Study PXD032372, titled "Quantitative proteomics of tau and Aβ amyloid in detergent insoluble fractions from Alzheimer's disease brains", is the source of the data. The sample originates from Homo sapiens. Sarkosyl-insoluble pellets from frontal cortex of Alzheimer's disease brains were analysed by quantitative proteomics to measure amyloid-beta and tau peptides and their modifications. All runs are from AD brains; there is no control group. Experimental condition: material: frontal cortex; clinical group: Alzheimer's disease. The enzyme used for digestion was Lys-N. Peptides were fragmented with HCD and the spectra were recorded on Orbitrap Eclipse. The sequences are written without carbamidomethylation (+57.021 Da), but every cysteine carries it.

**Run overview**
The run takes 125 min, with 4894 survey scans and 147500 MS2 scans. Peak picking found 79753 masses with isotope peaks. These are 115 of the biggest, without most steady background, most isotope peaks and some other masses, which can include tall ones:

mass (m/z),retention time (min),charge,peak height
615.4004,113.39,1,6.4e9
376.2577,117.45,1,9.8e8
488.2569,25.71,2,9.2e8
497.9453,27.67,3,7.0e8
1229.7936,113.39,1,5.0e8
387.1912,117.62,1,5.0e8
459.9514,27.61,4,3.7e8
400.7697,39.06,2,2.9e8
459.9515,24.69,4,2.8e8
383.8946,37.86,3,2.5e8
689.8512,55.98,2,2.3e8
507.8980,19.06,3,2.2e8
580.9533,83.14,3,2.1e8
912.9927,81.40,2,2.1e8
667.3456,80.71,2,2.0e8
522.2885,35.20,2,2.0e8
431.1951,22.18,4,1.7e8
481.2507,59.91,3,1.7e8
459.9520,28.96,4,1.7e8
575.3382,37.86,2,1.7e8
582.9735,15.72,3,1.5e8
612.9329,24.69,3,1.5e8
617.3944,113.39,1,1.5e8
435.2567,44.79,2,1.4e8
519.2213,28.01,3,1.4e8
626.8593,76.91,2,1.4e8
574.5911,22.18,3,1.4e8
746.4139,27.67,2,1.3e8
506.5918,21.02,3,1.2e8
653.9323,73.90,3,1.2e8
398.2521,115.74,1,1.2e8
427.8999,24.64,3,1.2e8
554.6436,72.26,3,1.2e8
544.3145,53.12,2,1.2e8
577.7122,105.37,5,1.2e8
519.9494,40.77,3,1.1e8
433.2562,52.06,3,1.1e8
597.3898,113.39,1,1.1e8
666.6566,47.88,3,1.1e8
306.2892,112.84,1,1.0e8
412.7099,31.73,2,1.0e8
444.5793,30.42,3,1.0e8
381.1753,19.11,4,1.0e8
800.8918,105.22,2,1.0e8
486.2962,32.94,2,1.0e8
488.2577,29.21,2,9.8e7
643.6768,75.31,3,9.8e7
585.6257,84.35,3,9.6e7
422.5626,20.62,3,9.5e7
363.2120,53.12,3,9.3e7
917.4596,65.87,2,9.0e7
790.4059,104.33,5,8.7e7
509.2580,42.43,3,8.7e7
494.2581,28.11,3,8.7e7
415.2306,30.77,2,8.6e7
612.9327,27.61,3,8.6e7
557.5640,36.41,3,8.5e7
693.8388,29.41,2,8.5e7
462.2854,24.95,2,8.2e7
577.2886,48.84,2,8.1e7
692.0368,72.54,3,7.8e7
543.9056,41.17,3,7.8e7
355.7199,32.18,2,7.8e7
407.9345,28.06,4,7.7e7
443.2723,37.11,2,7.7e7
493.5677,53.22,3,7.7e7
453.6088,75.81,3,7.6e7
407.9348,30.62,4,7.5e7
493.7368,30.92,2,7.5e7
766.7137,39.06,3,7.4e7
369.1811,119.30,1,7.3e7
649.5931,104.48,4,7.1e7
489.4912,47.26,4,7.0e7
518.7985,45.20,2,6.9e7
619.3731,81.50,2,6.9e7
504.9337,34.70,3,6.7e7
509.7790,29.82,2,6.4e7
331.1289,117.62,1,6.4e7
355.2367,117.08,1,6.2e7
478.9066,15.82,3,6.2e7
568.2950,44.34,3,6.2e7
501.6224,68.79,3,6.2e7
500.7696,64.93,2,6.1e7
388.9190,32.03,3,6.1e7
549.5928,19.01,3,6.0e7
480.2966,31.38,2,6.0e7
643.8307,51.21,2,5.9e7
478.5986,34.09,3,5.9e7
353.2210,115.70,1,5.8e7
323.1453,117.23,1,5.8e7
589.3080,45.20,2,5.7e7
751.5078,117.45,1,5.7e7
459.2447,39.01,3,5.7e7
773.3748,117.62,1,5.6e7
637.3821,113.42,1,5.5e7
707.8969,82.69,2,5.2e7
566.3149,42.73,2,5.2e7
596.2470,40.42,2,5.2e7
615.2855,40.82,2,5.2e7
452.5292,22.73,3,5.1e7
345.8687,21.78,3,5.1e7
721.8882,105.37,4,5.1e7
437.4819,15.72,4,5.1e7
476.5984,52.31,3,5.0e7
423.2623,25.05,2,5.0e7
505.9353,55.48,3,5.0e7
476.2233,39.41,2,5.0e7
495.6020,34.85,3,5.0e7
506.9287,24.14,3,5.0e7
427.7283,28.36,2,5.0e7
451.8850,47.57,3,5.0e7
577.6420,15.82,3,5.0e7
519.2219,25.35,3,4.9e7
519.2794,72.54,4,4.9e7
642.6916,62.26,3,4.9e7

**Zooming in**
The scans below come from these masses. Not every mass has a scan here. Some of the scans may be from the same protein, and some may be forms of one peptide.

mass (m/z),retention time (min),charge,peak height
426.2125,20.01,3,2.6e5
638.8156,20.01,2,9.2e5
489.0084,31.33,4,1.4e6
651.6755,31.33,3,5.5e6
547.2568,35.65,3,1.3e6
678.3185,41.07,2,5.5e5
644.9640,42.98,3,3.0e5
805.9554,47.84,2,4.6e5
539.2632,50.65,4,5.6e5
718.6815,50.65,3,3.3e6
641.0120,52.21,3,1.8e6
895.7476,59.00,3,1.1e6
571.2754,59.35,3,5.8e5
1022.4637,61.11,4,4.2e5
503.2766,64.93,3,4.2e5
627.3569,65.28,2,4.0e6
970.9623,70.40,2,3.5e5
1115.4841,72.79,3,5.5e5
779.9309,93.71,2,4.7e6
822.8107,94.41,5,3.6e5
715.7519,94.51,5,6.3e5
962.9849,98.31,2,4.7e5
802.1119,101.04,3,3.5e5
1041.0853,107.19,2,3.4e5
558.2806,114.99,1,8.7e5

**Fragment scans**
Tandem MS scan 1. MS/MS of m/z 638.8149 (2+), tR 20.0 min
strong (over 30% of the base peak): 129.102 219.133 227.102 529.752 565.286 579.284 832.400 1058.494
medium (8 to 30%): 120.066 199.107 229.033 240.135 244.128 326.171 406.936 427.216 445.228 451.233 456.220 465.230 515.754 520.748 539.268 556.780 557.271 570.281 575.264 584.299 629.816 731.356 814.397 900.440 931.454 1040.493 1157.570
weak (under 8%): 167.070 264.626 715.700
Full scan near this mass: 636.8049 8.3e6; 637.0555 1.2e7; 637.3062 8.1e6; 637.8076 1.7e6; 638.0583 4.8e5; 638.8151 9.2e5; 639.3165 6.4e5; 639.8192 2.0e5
Putative IDs:
1. KESKEETPEVT, probability 99%
Protein: Microtubule-associated protein 1B (MAP1B, P46821)
Fragment annotation: 120.066 is y1 | 199.107 is int TP | 219.133 is y2 | 227.102 is int PE | 240.135 is b2-H2O | 326.171 is int PEV | 427.216 is y4-H2O | 445.228 is y4 | 456.220 is b8-H2O++ | 465.230 is b8++ | 520.748 is b9-H2O++ | 529.752 is b9++ | 570.281 is b10-H2O++ | 579.284 is b10++ | 584.299 is b5-H2O | 629.816 is parent-H2O++ | 731.356 is b6 | 814.397 is b7-H2O | 832.400 is b7 | 1040.493 is b9-H2O | 1058.494 is b9 | 1157.570 is b10

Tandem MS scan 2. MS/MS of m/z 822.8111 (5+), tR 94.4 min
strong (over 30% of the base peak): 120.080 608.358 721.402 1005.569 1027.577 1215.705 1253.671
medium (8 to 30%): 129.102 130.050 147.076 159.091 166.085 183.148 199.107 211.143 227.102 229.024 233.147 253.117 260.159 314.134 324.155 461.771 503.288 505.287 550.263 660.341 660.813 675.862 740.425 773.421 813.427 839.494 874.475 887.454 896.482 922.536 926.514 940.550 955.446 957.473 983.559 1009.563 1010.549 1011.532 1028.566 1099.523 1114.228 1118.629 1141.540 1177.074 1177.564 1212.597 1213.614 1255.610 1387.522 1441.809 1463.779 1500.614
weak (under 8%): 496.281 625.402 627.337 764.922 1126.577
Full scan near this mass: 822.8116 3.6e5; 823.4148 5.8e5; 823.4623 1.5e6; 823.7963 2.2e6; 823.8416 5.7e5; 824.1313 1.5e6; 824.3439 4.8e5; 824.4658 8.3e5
Putative IDs:
1. KKTDDVEAMSSQPALALDERKLGDVSPTQIDVSQFGSF, probability 60%
Protein: Microtubule-associated protein 1B (MAP1B, P46821), if the peptide is right
Fragment annotation: 120.080 is immonium F | 129.102 is b2++ | 166.085 is y1 | 253.117 is y2 | 660.813 is b12++ | 813.427 is y22+++ | 887.454 is b8
Likely co-fragmented peptide: KIAAAGLDVTSPEPLPTNHPLLTL, 3+, precursor 823.46. Ions: 625.402 is b7 | 839.494 is b9 | 940.550 is b10 | 1005.569 is y9 | 1027.577 is b11 | 1215.705 is y11 | 1253.671 is b13 | 1441.809 is y13

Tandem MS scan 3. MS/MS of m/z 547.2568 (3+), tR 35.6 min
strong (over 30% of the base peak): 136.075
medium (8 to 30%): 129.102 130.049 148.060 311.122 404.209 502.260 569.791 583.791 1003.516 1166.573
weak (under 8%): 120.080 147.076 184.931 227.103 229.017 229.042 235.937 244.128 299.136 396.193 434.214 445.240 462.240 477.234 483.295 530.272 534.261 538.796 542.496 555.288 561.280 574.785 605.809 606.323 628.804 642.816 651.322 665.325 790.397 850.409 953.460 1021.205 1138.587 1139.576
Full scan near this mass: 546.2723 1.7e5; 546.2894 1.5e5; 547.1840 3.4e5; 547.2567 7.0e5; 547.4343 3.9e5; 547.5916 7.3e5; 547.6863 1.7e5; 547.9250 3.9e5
Putative IDs:
1. KTTRTSDVGGYYYE, probability 90%
Protein: Microtubule-associated protein 1B (MAP1B, P46821)
Fragment annotation: 130.049 is y1-H2O | 136.075 is immonium Y | 148.060 is y1 | 311.122 is y2 | 445.240 is b8++ | 502.260 is b10++ | 574.785 is b11-H2O++ | 583.791 is b11++ | 665.325 is b12++ | 790.397 is b7 | 1003.516 is b10 | 1138.587 is a11 | 1166.573 is b11

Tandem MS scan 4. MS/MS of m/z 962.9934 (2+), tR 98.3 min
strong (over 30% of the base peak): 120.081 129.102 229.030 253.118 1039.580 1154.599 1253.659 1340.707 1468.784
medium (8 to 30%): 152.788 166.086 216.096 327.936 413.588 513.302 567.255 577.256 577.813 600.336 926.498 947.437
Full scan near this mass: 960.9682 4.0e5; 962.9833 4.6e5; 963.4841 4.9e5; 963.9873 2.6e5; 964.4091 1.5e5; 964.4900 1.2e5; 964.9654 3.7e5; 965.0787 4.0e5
Putative IDs:
1. KLGDVSPTQIDVSQFGSF, probability 90%
Protein: Microtubule-associated protein 1B (MAP1B, P46821)
Fragment annotation: 120.081 is immonium F | 166.086 is y1 | 216.096 is int SQ | 253.118 is y2 | 513.302 is b5 | 567.255 is y5-H2O | 577.813 is b11++ | 600.336 is b6 | 926.498 is b9 | 1039.580 is b10 | 1154.599 is b11 | 1253.659 is b12 | 1340.707 is b13 | 1468.784 is b14

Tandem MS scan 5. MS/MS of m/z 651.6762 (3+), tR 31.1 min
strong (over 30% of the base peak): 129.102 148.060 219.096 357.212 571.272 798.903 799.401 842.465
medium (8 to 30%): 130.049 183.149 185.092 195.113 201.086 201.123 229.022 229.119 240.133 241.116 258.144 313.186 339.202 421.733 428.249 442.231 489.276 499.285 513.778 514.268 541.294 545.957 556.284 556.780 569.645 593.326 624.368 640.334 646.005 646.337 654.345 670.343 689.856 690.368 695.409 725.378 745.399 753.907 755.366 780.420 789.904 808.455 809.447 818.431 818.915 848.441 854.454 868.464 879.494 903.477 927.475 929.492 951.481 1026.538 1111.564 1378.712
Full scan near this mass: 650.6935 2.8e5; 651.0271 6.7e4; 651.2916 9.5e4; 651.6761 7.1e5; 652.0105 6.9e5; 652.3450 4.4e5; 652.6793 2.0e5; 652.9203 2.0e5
Putative IDs:
1. KEVPSKEEPSPVKAEVAE, probability 99%
Protein: Microtubule-associated protein 1B (MAP1B, P46821)
Fragment annotation: 130.049 is y1-H2O | 148.060 is y1 | 185.092 is int PS | 201.086 is y2-H2O | 201.123 is int EV-CO | 219.096 is y2 | 229.119 is int EV | 240.133 is b2-H2O | 241.116 is b2-NH3 | 258.144 is b2 | 313.186 is int PSK | 339.202 is b3-H2O | 357.212 is b3 | 421.733 is y8++ | 428.249 is int VKAE | 442.231 is int PSKE | 513.778 is y10++ | 541.294 is b5 | 556.284 is b10++ | 571.272 is int PSKEE | 624.368 is int PVKAEV | 646.005 is parent-NH3+++ | 646.337 is y6 | 654.345 is b12++ | 745.399 is y7 | 753.907 is b14++ | 780.420 is b7-H2O | 789.904 is y15-H2O++ | 798.903 is y15++ | 799.401 is y15++ M+1 | 818.431 is b15++ | 842.465 is y8 | 848.441 is y16++ | 903.477 is b17++ | 927.475 is b8 | 929.492 is y9 | 1026.538 is y10 | 1111.564 is b10

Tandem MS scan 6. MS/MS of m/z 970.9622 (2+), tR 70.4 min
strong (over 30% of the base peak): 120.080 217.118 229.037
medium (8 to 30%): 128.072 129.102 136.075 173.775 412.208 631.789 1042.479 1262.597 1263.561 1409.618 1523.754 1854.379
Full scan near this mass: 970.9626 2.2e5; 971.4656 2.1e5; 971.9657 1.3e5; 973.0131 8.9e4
Putative IDs:
1. KAAEAGGAEEQYGFLTTPT, probability 60%
Protein: Microtubule-associated protein 1B (MAP1B, P46821), if the peptide is right
Fragment annotation: 120.080 is immonium F | 136.075 is immonium Y | 217.118 is y2 | 631.789 is b13++ | 1042.479 is b11 | 1409.618 is b14

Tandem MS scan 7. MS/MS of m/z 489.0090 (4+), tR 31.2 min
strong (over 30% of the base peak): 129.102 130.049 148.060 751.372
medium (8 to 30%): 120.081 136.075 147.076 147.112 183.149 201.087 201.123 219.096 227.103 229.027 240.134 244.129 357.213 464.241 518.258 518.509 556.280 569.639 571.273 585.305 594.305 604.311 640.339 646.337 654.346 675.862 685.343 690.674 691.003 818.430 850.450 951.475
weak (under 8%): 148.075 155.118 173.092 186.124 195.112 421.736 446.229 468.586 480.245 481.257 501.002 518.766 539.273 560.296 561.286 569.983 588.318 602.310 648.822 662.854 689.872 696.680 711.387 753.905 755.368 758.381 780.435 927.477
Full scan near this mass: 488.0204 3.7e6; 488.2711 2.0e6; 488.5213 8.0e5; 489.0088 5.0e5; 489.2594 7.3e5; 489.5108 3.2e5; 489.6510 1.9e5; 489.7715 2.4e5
The same neutral mass as scan 5, in a different charge state and at about the same time. The peaks in common include scan 5's b10++, b12++, b14++, b15++, y1, y2, y6 and y8++.
Putative IDs:
1. KEVPSKEEPSPVKAEVAE, probability 90%
Protein: Microtubule-associated protein 1B (MAP1B, P46821)
Fragment annotation: 130.049 is y1-H2O | 148.060 is y1 | 201.087 is y2-H2O | 219.096 is y2 | 240.134 is b2-H2O | 357.213 is b3 | 421.736 is y8++ | 464.241 is b8++ | 556.280 is b10++ | 571.273 is int PSKEE | 646.337 is y6 | 654.346 is b12++ | 753.905 is b14++ | 818.430 is b15++ | 927.477 is b8

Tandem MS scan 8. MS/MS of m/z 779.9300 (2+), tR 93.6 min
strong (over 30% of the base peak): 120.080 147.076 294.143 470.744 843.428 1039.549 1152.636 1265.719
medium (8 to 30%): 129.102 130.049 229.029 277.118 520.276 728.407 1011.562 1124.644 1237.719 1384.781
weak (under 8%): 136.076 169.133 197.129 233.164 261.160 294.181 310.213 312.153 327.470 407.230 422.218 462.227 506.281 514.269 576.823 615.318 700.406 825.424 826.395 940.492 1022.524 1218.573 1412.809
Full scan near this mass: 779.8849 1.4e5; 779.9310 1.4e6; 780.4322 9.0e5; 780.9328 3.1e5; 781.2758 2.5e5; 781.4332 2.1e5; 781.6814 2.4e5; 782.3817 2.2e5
Putative IDs:
1. RSVGNTIDPVILFQ, probability 99%
Protein: Microtubule-associated protein 1B (MAP1B, P46821)
Fragment annotation: 120.080 is immonium F | 130.049 is y1-NH3 | 147.076 is y1 | 169.133 is int PV-CO | 197.129 is int PV | 233.164 is int LF-CO | 261.160 is int LF | 277.118 is y2-NH3 | 294.143 is y2 | 310.213 is int PVI | 312.153 is int DPV | 407.230 is y3 | 422.218 is b8++ | 462.227 is b9-NH3++ | 470.744 is b9++ | 514.269 is b5 | 520.276 is b10++ | 576.823 is b11++ | 615.318 is b6 | 700.406 is a7 | 728.407 is b7 | 825.424 is b8-H2O | 826.395 is b8-NH3 | 843.428 is b8 | 940.492 is b9 | 1022.524 is b10-NH3 | 1039.549 is b10 | 1124.644 is a11 | 1152.636 is b11 | 1237.719 is a12 | 1265.719 is b12

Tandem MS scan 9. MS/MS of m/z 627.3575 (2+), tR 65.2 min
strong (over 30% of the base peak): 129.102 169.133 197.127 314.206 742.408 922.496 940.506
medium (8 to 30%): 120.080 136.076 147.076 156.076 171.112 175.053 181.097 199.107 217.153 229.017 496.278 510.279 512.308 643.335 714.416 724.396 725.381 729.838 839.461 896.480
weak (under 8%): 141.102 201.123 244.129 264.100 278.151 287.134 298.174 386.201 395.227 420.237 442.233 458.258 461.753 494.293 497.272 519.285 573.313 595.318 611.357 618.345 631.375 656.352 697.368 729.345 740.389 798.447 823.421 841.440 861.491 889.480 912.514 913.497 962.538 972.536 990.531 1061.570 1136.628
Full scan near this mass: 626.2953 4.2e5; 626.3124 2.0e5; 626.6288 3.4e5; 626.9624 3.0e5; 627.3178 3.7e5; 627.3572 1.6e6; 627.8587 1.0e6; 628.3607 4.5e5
Putative IDs:
1. KDLTGQVPTPVV, probability 99%
Protein: Microtubule-associated protein 1B (MAP1B, P46821)
Fragment annotation: 169.133 is int VP-CO | 171.112 is int PT-CO | 181.097 is int PT-H2O | 197.127 is int VP | 199.107 is int PT | 217.153 is y2 | 244.129 is b2 | 287.134 is int TGQ | 298.174 is int VPT | 314.206 is y3 | 386.201 is int TGQV | 395.227 is int VPTP | 420.237 is b8++ | 458.258 is b4 | 461.753 is b9-H2O++ | 494.293 is y5-H2O | 497.272 is b5-H2O | 510.279 is b10-H2O++ | 512.308 is y5 | 519.285 is b10++ | 618.345 is parent-H2O++ | 643.335 is b6 | 714.416 is a7 | 724.396 is b7-H2O | 725.381 is b7-NH3 | 742.408 is b7 | 839.461 is b8 | 912.514 is a9 | 922.496 is b9-H2O | 940.506 is b9 | 1136.628 is b11

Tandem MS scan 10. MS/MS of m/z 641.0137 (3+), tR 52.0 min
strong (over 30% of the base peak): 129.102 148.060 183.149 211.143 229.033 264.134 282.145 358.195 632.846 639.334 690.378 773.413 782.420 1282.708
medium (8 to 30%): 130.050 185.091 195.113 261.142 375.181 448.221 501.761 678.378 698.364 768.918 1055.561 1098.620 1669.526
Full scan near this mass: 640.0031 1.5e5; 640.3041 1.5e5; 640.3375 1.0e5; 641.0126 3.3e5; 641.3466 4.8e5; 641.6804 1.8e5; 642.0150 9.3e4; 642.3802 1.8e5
Putative IDs:
1. KVSPSKSPSLSPSPPSPLE, probability 90%
Protein: Microtubule-associated protein 1B (MAP1B, P46821)
Fragment annotation: 130.050 is y1-H2O | 148.060 is y1 | 185.091 is int SP | 195.113 is int PP | 211.143 is b2-NH3 | 261.142 is y2 | 264.134 is int PSP-H2O | 282.145 is int PSP | 358.195 is y3 | 632.846 is b13-H2O++ | 639.334 is y6 | 690.378 is b14++ | 773.413 is b16-H2O++ | 782.420 is b16++ | 1098.620 is b11 | 1282.708 is b13

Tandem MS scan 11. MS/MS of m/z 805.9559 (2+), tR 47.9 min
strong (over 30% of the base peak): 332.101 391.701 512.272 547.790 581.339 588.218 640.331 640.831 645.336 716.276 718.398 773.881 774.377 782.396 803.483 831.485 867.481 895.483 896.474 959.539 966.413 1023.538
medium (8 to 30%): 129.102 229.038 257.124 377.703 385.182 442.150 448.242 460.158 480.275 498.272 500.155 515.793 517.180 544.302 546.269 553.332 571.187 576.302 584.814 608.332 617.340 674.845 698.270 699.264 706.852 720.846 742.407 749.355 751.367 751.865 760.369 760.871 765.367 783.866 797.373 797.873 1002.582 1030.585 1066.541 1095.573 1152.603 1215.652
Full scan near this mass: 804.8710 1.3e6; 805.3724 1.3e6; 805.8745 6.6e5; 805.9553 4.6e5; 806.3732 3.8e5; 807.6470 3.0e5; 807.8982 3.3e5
Putative IDs:
1. KDLTGQVPTPVVKQT, probability 55%
Protein: Microtubule-associated protein 1B (MAP1B, P46821), if the peptide is right
Fragment annotation: 742.407 is b7

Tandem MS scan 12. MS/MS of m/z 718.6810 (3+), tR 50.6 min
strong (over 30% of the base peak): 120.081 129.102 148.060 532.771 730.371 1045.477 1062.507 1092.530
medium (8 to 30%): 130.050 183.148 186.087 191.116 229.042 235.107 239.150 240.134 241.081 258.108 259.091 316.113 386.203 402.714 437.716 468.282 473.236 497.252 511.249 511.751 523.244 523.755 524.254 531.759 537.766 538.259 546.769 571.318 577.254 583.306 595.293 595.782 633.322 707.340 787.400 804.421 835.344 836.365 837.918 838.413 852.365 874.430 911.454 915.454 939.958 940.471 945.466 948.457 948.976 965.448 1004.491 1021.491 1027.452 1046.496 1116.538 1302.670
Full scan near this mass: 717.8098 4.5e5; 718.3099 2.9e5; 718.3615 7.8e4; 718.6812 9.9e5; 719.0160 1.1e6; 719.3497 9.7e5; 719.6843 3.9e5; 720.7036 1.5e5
Putative IDs:
1. KQEGKSTDFAPIKEDFGQE, probability 99%
Protein: Microtubule-associated protein 1B (MAP1B, P46821)
Fragment annotation: 120.081 is b2-H2O++ | 130.050 is y1-H2O | 148.060 is y1 | 186.087 is int GQ | 239.150 is b2-H2O | 240.134 is b2-NH3 | 258.108 is y2-H2O | 259.091 is y2-NH3 | 316.113 is y3-NH3 | 386.203 is b3 | 437.716 is b8++ | 468.282 is int PIKE | 511.249 is b9++ | 511.751 is b9++ M+1 | 523.244 is y9-NH3++ | 531.759 is y9++ | 537.766 is b10-H2O++ | 538.259 is b10-NH3++ | 546.769 is b10++ | 571.318 is b5 | 583.306 is int PIKED | 595.293 is b11++ | 730.371 is int PIKEDF | 835.344 is y7-NH3 | 837.918 is b15++ | 838.413 is b15++ M+1 | 852.365 is y7 | 874.430 is b8 | 911.454 is b16++ | 939.958 is b17++ | 965.448 is y8 | 1021.491 is b9 | 1045.477 is y9-NH3 | 1062.507 is y9 | 1092.530 is b10 | 1302.670 is b12

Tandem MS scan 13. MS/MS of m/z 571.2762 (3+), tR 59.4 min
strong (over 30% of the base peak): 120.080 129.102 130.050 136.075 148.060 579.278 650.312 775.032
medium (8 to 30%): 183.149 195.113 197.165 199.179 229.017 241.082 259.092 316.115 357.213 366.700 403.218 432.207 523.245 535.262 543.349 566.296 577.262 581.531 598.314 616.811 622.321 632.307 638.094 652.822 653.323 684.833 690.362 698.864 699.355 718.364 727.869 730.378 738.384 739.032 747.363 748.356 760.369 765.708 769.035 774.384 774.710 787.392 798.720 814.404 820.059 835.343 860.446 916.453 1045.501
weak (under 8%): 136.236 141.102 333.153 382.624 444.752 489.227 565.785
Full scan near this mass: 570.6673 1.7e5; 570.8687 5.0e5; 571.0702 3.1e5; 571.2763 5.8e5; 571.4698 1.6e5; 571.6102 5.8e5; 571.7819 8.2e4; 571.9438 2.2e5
Relative to scan 12, this peptide measures about 442.21 Da lighter. Shared peaks include scan 12's y1. Shifted by that mass, divided by the ion's charge: scan 12's b8 to 432.207 (b4 here), b9 to 579.278 (b5 here), b10 to 650.312 (b6 here), b12 to 860.446 (b8 here), b15++ to 616.811 (b11++ here).
Putative IDs:
1. KSTDFAPIKEDFGQE, probability 99%
Protein: Microtubule-associated protein 1B (MAP1B, P46821)
Fragment annotation: 120.080 is immonium F | 130.050 is y1-H2O | 148.060 is y1 | 259.092 is y2-NH3 | 316.115 is y3-NH3 | 333.153 is int FGQ | 432.207 is b4 | 523.245 is y9-NH3++ | 579.278 is b5 | 616.811 is b11++ | 622.321 is a6 | 632.307 is b6-H2O | 650.312 is b6 | 730.378 is int PIKEDF | 747.363 is b7 | 835.343 is y7-NH3 | 860.446 is b8

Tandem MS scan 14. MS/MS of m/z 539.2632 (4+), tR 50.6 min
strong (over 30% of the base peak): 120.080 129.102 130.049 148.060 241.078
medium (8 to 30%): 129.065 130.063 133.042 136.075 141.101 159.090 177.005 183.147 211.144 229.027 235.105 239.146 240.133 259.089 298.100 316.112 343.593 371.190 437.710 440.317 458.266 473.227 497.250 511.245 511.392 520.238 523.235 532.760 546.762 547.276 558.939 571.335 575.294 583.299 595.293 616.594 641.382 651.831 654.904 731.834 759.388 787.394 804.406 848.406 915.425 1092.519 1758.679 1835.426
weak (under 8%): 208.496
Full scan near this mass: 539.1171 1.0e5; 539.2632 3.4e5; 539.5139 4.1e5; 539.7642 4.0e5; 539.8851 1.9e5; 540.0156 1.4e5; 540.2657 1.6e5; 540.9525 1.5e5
Same neutral mass as scan 12, at another charge and at about the same time. Recurring here: scan 12's b8++, b9++, b10, b10++, b11++ and y1.
Putative IDs:
1. KQEGKSTDFAPIKEDFGQE, probability 90%
Protein: Microtubule-associated protein 1B (MAP1B, P46821)
Fragment annotation: 120.080 is b2-H2O++ | 130.049 is y1-H2O | 148.060 is y1 | 183.147 is int PI-CO | 211.144 is int PI | 239.146 is b2-H2O | 240.133 is b2-NH3 | 259.089 is y2-NH3 | 316.112 is y3-NH3 | 371.190 is b7-H2O++ | 437.710 is b8++ | 511.245 is b9++ | 523.235 is y9-NH3++ | 546.762 is b10++ | 558.939 is b15+++ | 583.299 is int PIKED | 595.293 is b11++ | 651.831 is b12++ | 759.388 is b7 | 1092.519 is b10

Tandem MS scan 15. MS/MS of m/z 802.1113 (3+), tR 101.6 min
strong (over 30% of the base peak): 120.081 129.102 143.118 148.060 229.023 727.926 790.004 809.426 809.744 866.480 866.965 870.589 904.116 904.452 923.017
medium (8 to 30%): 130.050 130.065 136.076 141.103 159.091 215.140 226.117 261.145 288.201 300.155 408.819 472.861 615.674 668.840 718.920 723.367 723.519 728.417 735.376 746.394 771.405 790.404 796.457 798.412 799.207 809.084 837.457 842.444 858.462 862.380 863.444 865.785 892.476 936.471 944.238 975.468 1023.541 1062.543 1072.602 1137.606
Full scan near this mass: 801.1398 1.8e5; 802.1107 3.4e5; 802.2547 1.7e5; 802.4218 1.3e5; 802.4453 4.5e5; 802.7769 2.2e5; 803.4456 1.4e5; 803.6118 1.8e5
Putative IDs:
1. KIIRVLFPGNSTQYNILEGLE, probability 90%
Protein: Microtubule-associated protein 1B (MAP1B, P46821)
Fragment annotation: 120.081 is immonium F | 130.050 is y1-H2O | 136.076 is immonium Y | 148.060 is y1 | 261.145 is y2 | 300.155 is y3-H2O | 718.920 is b13-H2O++ | 723.519 is b6 | 727.926 is b13++ | 866.480 is b15++ | 870.589 is b7 | 923.017 is b16++ | 1072.602 is b19++

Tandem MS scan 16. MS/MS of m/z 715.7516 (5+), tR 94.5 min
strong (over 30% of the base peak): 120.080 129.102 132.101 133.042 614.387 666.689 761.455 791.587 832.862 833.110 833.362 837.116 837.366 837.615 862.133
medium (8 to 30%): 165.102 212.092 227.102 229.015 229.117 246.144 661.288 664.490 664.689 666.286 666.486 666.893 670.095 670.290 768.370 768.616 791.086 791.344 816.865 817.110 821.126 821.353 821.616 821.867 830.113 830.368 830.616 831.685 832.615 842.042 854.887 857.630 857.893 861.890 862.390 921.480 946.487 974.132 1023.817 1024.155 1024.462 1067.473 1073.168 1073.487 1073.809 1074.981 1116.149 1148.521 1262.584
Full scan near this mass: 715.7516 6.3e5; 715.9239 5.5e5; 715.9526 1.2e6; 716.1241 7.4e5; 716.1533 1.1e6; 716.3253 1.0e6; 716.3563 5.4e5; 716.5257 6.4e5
Putative IDs:
1. KASLTLFCPEEGDWKNSNLDRHNLQDFINI, probability 60%
Protein: Microtubule-associated protein 1B (MAP1B, P46821), if the peptide is right
Fragment annotation: 120.080 is immonium F | 132.101 is y1 | 133.042 is immonium C(cam) | 229.117 is y2-NH3 | 246.144 is y2 | 614.387 is b6 | 761.455 is b7 | 921.480 is b8 | 1023.817 is b26+++ | 1024.155 is b26+++ M+1

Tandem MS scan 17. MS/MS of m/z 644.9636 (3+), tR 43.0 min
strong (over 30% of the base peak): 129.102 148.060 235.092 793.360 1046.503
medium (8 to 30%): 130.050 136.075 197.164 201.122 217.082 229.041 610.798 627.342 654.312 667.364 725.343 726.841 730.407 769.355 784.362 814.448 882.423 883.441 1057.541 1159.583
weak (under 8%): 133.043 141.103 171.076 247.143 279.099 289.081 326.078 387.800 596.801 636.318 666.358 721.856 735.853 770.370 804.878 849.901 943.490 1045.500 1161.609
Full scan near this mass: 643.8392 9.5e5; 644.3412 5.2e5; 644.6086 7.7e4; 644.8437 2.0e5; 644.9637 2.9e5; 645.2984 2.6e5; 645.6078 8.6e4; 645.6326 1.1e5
Putative IDs:
1. KTTRTPEEGGYSYDISE, probability 99%
Protein: Microtubule-associated protein 1B (MAP1B, P46821)
Fragment annotation: 130.050 is y1-H2O | 136.075 is immonium Y | 148.060 is y1 | 201.122 is int IS | 217.082 is y2-H2O | 235.092 is y2 | 279.099 is int YD | 610.798 is b11++ | 654.312 is b12++ | 726.841 is b13-H2O++ | 735.853 is b13++ | 784.362 is b14-H2O++ | 793.360 is b14++ | 814.448 is b7 | 849.901 is b15++ | 943.490 is b8 | 1057.541 is b10

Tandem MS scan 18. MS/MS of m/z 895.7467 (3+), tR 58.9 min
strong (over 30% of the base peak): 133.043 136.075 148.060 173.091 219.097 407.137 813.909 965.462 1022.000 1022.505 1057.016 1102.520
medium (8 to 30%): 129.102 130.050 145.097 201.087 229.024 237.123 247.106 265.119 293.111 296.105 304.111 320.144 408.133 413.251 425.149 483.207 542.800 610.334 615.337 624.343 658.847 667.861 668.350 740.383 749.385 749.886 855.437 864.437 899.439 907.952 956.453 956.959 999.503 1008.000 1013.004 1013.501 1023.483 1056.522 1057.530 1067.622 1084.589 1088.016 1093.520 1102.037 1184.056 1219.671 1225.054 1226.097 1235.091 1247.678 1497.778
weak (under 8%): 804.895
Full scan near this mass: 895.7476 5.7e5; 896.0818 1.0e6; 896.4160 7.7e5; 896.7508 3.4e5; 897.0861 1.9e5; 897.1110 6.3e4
Putative IDs:
1. KITRTPQASTYSYETSDLCYTAE, probability 99%
Protein: Microtubule-associated protein 1B (MAP1B, P46821)
Fragment annotation: 130.050 is y1-H2O | 133.043 is immonium C(cam) | 136.075 is immonium Y | 145.097 is int TA-CO | 148.060 is y1 | 173.091 is int TA | 201.087 is y2-H2O | 219.097 is y2 | 237.123 is int TY-CO | 247.106 is int TY-H2O | 265.119 is int TY | 293.111 is int YE | 304.111 is int TSD | 320.144 is y3 | 407.137 is int CYT-H2O | 413.251 is b7++ | 425.149 is int CYT | 483.207 is y4 | 542.800 is b10++ | 615.337 is b11-H2O++ | 624.343 is b11++ | 658.847 is b12-H2O++ | 667.861 is b12++ | 740.383 is b13-H2O++ | 749.385 is b13++ | 749.886 is b13++ M+1 | 804.895 is b14-H2O++ | 813.909 is b14++ | 855.437 is b15-H2O++ | 864.437 is b15++ | 899.439 is b16-NH3++ | 907.952 is b16++ | 956.453 is b17-H2O++ | 956.959 is b17-NH3++ | 965.462 is b17++ | 1013.004 is b18-H2O++ | 1013.501 is b18-NH3++ | 1022.000 is b18++ | 1022.505 is b18++ M+1 | 1093.520 is b19-NH3++ | 1102.037 is b19++ | 1219.671 is a11 | 1225.054 is b21-H2O++ | 1247.678 is b11 | 1497.778 is b13

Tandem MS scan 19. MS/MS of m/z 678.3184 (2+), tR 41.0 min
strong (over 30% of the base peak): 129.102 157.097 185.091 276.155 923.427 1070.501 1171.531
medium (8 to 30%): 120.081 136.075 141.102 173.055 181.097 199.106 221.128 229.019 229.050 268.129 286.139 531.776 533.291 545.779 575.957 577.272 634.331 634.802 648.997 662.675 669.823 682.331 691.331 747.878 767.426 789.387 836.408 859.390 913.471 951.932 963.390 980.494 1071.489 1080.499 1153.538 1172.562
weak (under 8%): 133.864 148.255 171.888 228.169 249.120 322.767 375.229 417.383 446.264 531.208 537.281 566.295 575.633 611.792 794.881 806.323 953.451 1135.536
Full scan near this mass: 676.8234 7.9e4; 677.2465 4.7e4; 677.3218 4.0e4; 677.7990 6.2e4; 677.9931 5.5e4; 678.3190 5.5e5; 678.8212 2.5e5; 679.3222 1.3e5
Putative IDs:
1. SPTFSDSTSAVKE, probability 99%
Protein: Microtubule-associated protein 1B (MAP1B, P46821)
Fragment annotation: 120.081 is immonium F | 157.097 is a2 | 181.097 is int PT-H2O | 185.091 is b2 | 199.106 is int PT | 221.128 is int TF-CO | 228.169 is int VK | 249.120 is int TF | 268.129 is b3-H2O | 276.155 is y2 | 286.139 is b3 | 375.229 is y3 | 446.264 is y4 | 533.291 is y5 | 577.272 is y11-H2O++ | 634.331 is y6 | 634.802 is y12++ | 836.408 is y8 | 923.427 is y9 | 963.390 is b10-H2O | 1070.501 is y10 | 1080.499 is b11 | 1153.538 is y11-H2O | 1171.531 is y11

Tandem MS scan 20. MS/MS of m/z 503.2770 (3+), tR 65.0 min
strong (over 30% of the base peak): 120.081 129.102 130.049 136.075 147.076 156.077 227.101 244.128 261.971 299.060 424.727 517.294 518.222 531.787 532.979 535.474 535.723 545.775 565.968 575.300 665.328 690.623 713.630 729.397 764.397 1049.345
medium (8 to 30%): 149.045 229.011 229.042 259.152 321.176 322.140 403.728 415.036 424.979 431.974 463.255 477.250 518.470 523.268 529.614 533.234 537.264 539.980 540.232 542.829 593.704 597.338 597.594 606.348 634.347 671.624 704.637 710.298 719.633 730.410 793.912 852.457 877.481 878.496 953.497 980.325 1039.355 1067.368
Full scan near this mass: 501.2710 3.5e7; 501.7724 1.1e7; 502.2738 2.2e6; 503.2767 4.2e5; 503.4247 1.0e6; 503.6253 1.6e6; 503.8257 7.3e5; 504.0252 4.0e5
Putative IDs:
1. KLEMYVLNPVKSS, probability 90%
Protein: Microtubule-associated protein 1B (MAP1B, P46821)
Fragment annotation: 136.075 is immonium Y | 259.152 is y5++ | 321.176 is y3 | 517.294 is y5 | 665.328 is b5 | 764.397 is b6 | 877.481 is b7

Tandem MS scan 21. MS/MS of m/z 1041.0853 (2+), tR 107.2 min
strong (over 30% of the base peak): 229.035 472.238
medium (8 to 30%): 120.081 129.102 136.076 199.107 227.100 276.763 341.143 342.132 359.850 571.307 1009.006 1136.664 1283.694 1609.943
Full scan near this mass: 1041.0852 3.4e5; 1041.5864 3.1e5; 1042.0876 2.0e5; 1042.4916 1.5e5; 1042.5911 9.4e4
Putative IDs:
1. KNLISPDLGVVFLNVPENL, probability 60%
Protein: Microtubule-associated protein 1B (MAP1B, P46821), if the peptide is right
Fragment annotation: 120.081 is immonium F | 199.107 is int PE-CO | 227.100 is int PE | 341.143 is int PEN | 472.238 is y4 | 571.307 is y5 | 1136.664 is b11 | 1609.943 is b15

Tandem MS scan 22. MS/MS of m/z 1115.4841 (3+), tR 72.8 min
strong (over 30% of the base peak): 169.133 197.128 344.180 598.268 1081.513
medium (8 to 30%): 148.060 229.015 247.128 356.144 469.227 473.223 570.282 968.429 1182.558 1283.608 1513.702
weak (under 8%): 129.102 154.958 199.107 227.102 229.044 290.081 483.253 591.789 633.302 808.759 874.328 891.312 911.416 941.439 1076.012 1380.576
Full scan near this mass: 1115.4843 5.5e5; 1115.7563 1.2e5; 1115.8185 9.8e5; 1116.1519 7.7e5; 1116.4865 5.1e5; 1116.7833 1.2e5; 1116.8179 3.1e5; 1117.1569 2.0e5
Putative IDs:
1. KGPAESPDEGITTTEGEGECEQTPEELEPVE, probability 90%
Protein: Microtubule-associated protein 1B (MAP1B, P46821)
Fragment annotation: 148.060 is y1 | 169.133 is int PV-CO | 197.128 is int PV | 199.107 is int TP | 227.102 is int PE | 247.128 is y2 | 290.081 is int EC | 344.180 is y3 | 356.144 is int PEE | 469.227 is int PEEL | 473.223 is y4 | 483.253 is b5 | 570.282 is b6 | 591.789 is b12++ | 598.268 is int PEELE | 633.302 is b13-H2O++ | 911.416 is b9 | 941.439 is y8 | 968.429 is b10 | 1081.513 is b11 | 1182.558 is b12 | 1283.608 is b13 | 1513.702 is b15

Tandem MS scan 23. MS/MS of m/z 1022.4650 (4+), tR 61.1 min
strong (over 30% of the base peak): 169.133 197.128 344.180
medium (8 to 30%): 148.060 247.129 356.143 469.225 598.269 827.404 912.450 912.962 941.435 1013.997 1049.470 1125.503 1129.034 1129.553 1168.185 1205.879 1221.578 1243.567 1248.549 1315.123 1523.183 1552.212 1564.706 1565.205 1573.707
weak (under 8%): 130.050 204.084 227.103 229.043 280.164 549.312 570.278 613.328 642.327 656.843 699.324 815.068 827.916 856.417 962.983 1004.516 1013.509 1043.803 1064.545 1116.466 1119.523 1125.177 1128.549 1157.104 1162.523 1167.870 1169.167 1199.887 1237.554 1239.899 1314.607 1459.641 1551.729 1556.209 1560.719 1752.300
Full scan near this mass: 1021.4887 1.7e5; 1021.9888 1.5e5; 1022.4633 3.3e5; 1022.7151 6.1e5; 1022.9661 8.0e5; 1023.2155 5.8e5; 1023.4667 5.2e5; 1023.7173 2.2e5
Compared with scan 22, the neutral mass is about 742.40 Da heavier. The peaks in common include scan 22's y1, y2, y3 and y8. Moved by the same mass, divided by the ion's charge: scan 22's b12++ to 962.983 (b18++ here).
Putative IDs:
1. KEREVTKGPAESPDEGITTTEGEGECEQTPEELEPVE, probability 90%
Protein: Microtubule-associated protein 1B (MAP1B, P46821)
Fragment annotation: 130.050 is y1-H2O | 148.060 is y1 | 169.133 is int PV-CO | 197.128 is int PV | 227.103 is int PE | 247.129 is y2 | 344.180 is y3 | 356.143 is int PEE | 469.225 is int PEEL | 598.269 is int PEELE | 613.328 is b11++ | 642.327 is b18+++ | 656.843 is b12++ | 827.404 is b15++ | 912.450 is b17++ | 941.435 is y8 | 962.983 is b18++ | 1004.516 is b19-H2O++ | 1013.509 is b19++ | 1049.470 is b29+++ | 1128.549 is b21++ | 1167.870 is b32+++ | 1221.578 is b23++ | 1248.549 is b34+++ | 1314.607 is b25++ | 1459.641 is y12 | 1523.183 is b28++ | 1564.706 is b29-H2O++ | 1565.205 is b29-NH3++ | 1573.707 is b29++

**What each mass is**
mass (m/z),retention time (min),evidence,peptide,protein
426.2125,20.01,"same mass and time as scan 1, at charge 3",KESKEETPEVT,MAP1B
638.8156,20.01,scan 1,KESKEETPEVT,MAP1B
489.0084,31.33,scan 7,KEVPSKEEPSPVKAEVAE,MAP1B
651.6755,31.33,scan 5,KEVPSKEEPSPVKAEVAE,MAP1B
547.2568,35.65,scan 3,KTTRTSDVGGYYYE,MAP1B
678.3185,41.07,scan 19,SPTFSDSTSAVKE,MAP1B
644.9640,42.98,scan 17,KTTRTPEEGGYSYDISE,MAP1B
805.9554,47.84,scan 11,KDLTGQVPTPVVKQT (uncertain),"MAP1B, if the peptide is right"
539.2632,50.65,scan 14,KQEGKSTDFAPIKEDFGQE,MAP1B
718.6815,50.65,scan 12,KQEGKSTDFAPIKEDFGQE,MAP1B
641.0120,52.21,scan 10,KVSPSKSPSLSPSPPSPLE,MAP1B
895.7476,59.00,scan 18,KITRTPQASTYSYETSDLCYTAE,MAP1B
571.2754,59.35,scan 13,KSTDFAPIKEDFGQE,MAP1B
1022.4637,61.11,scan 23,KEREVTKGPAESPDEGITTTEGEGECEQTPEELEPVE,MAP1B
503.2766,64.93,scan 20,KLEMYVLNPVKSS,MAP1B
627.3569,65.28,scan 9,KDLTGQVPTPVV,MAP1B
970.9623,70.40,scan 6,KAAEAGGAEEQYGFLTTPT (uncertain),"MAP1B, if the peptide is right"
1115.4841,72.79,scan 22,KGPAESPDEGITTTEGEGECEQTPEELEPVE,MAP1B
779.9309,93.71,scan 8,RSVGNTIDPVILFQ,MAP1B
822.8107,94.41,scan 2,KKTDDVEAMSSQPALALDERKLGDVSPTQIDVSQFGSF (uncertain),"MAP1B, if the peptide is right"
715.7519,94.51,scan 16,KASLTLFCPEEGDWKNSNLDRHNLQDFINI (uncertain),"MAP1B, if the peptide is right"
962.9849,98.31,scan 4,KLGDVSPTQIDVSQFGSF,MAP1B
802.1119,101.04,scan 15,KIIRVLFPGNSTQYNILEGLE,MAP1B
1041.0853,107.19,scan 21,KNLISPDLGVVFLNVPENL (uncertain),"MAP1B, if the peptide is right"
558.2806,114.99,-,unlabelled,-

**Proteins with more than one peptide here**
- Scans 1, 3, 4, 5, 7, 8, 9, 10, 12, 13, 14, 15, 17, 18, 19, 20, 22 and 23: 16 peptides of Microtubule-associated protein 1B (MAP1B, P46821). These scans cover residues 400-413, 419-431, 483-503, 519-530, 559-569, 605-622, 880-916, 1250-1268, 1457-1475, 1496-1513, 1797-1809, 1894-1907, 1945-1961 and 2047-2069 of its 2468 residues. Scans 2, 6, 11, 16 and 21 may belong here too.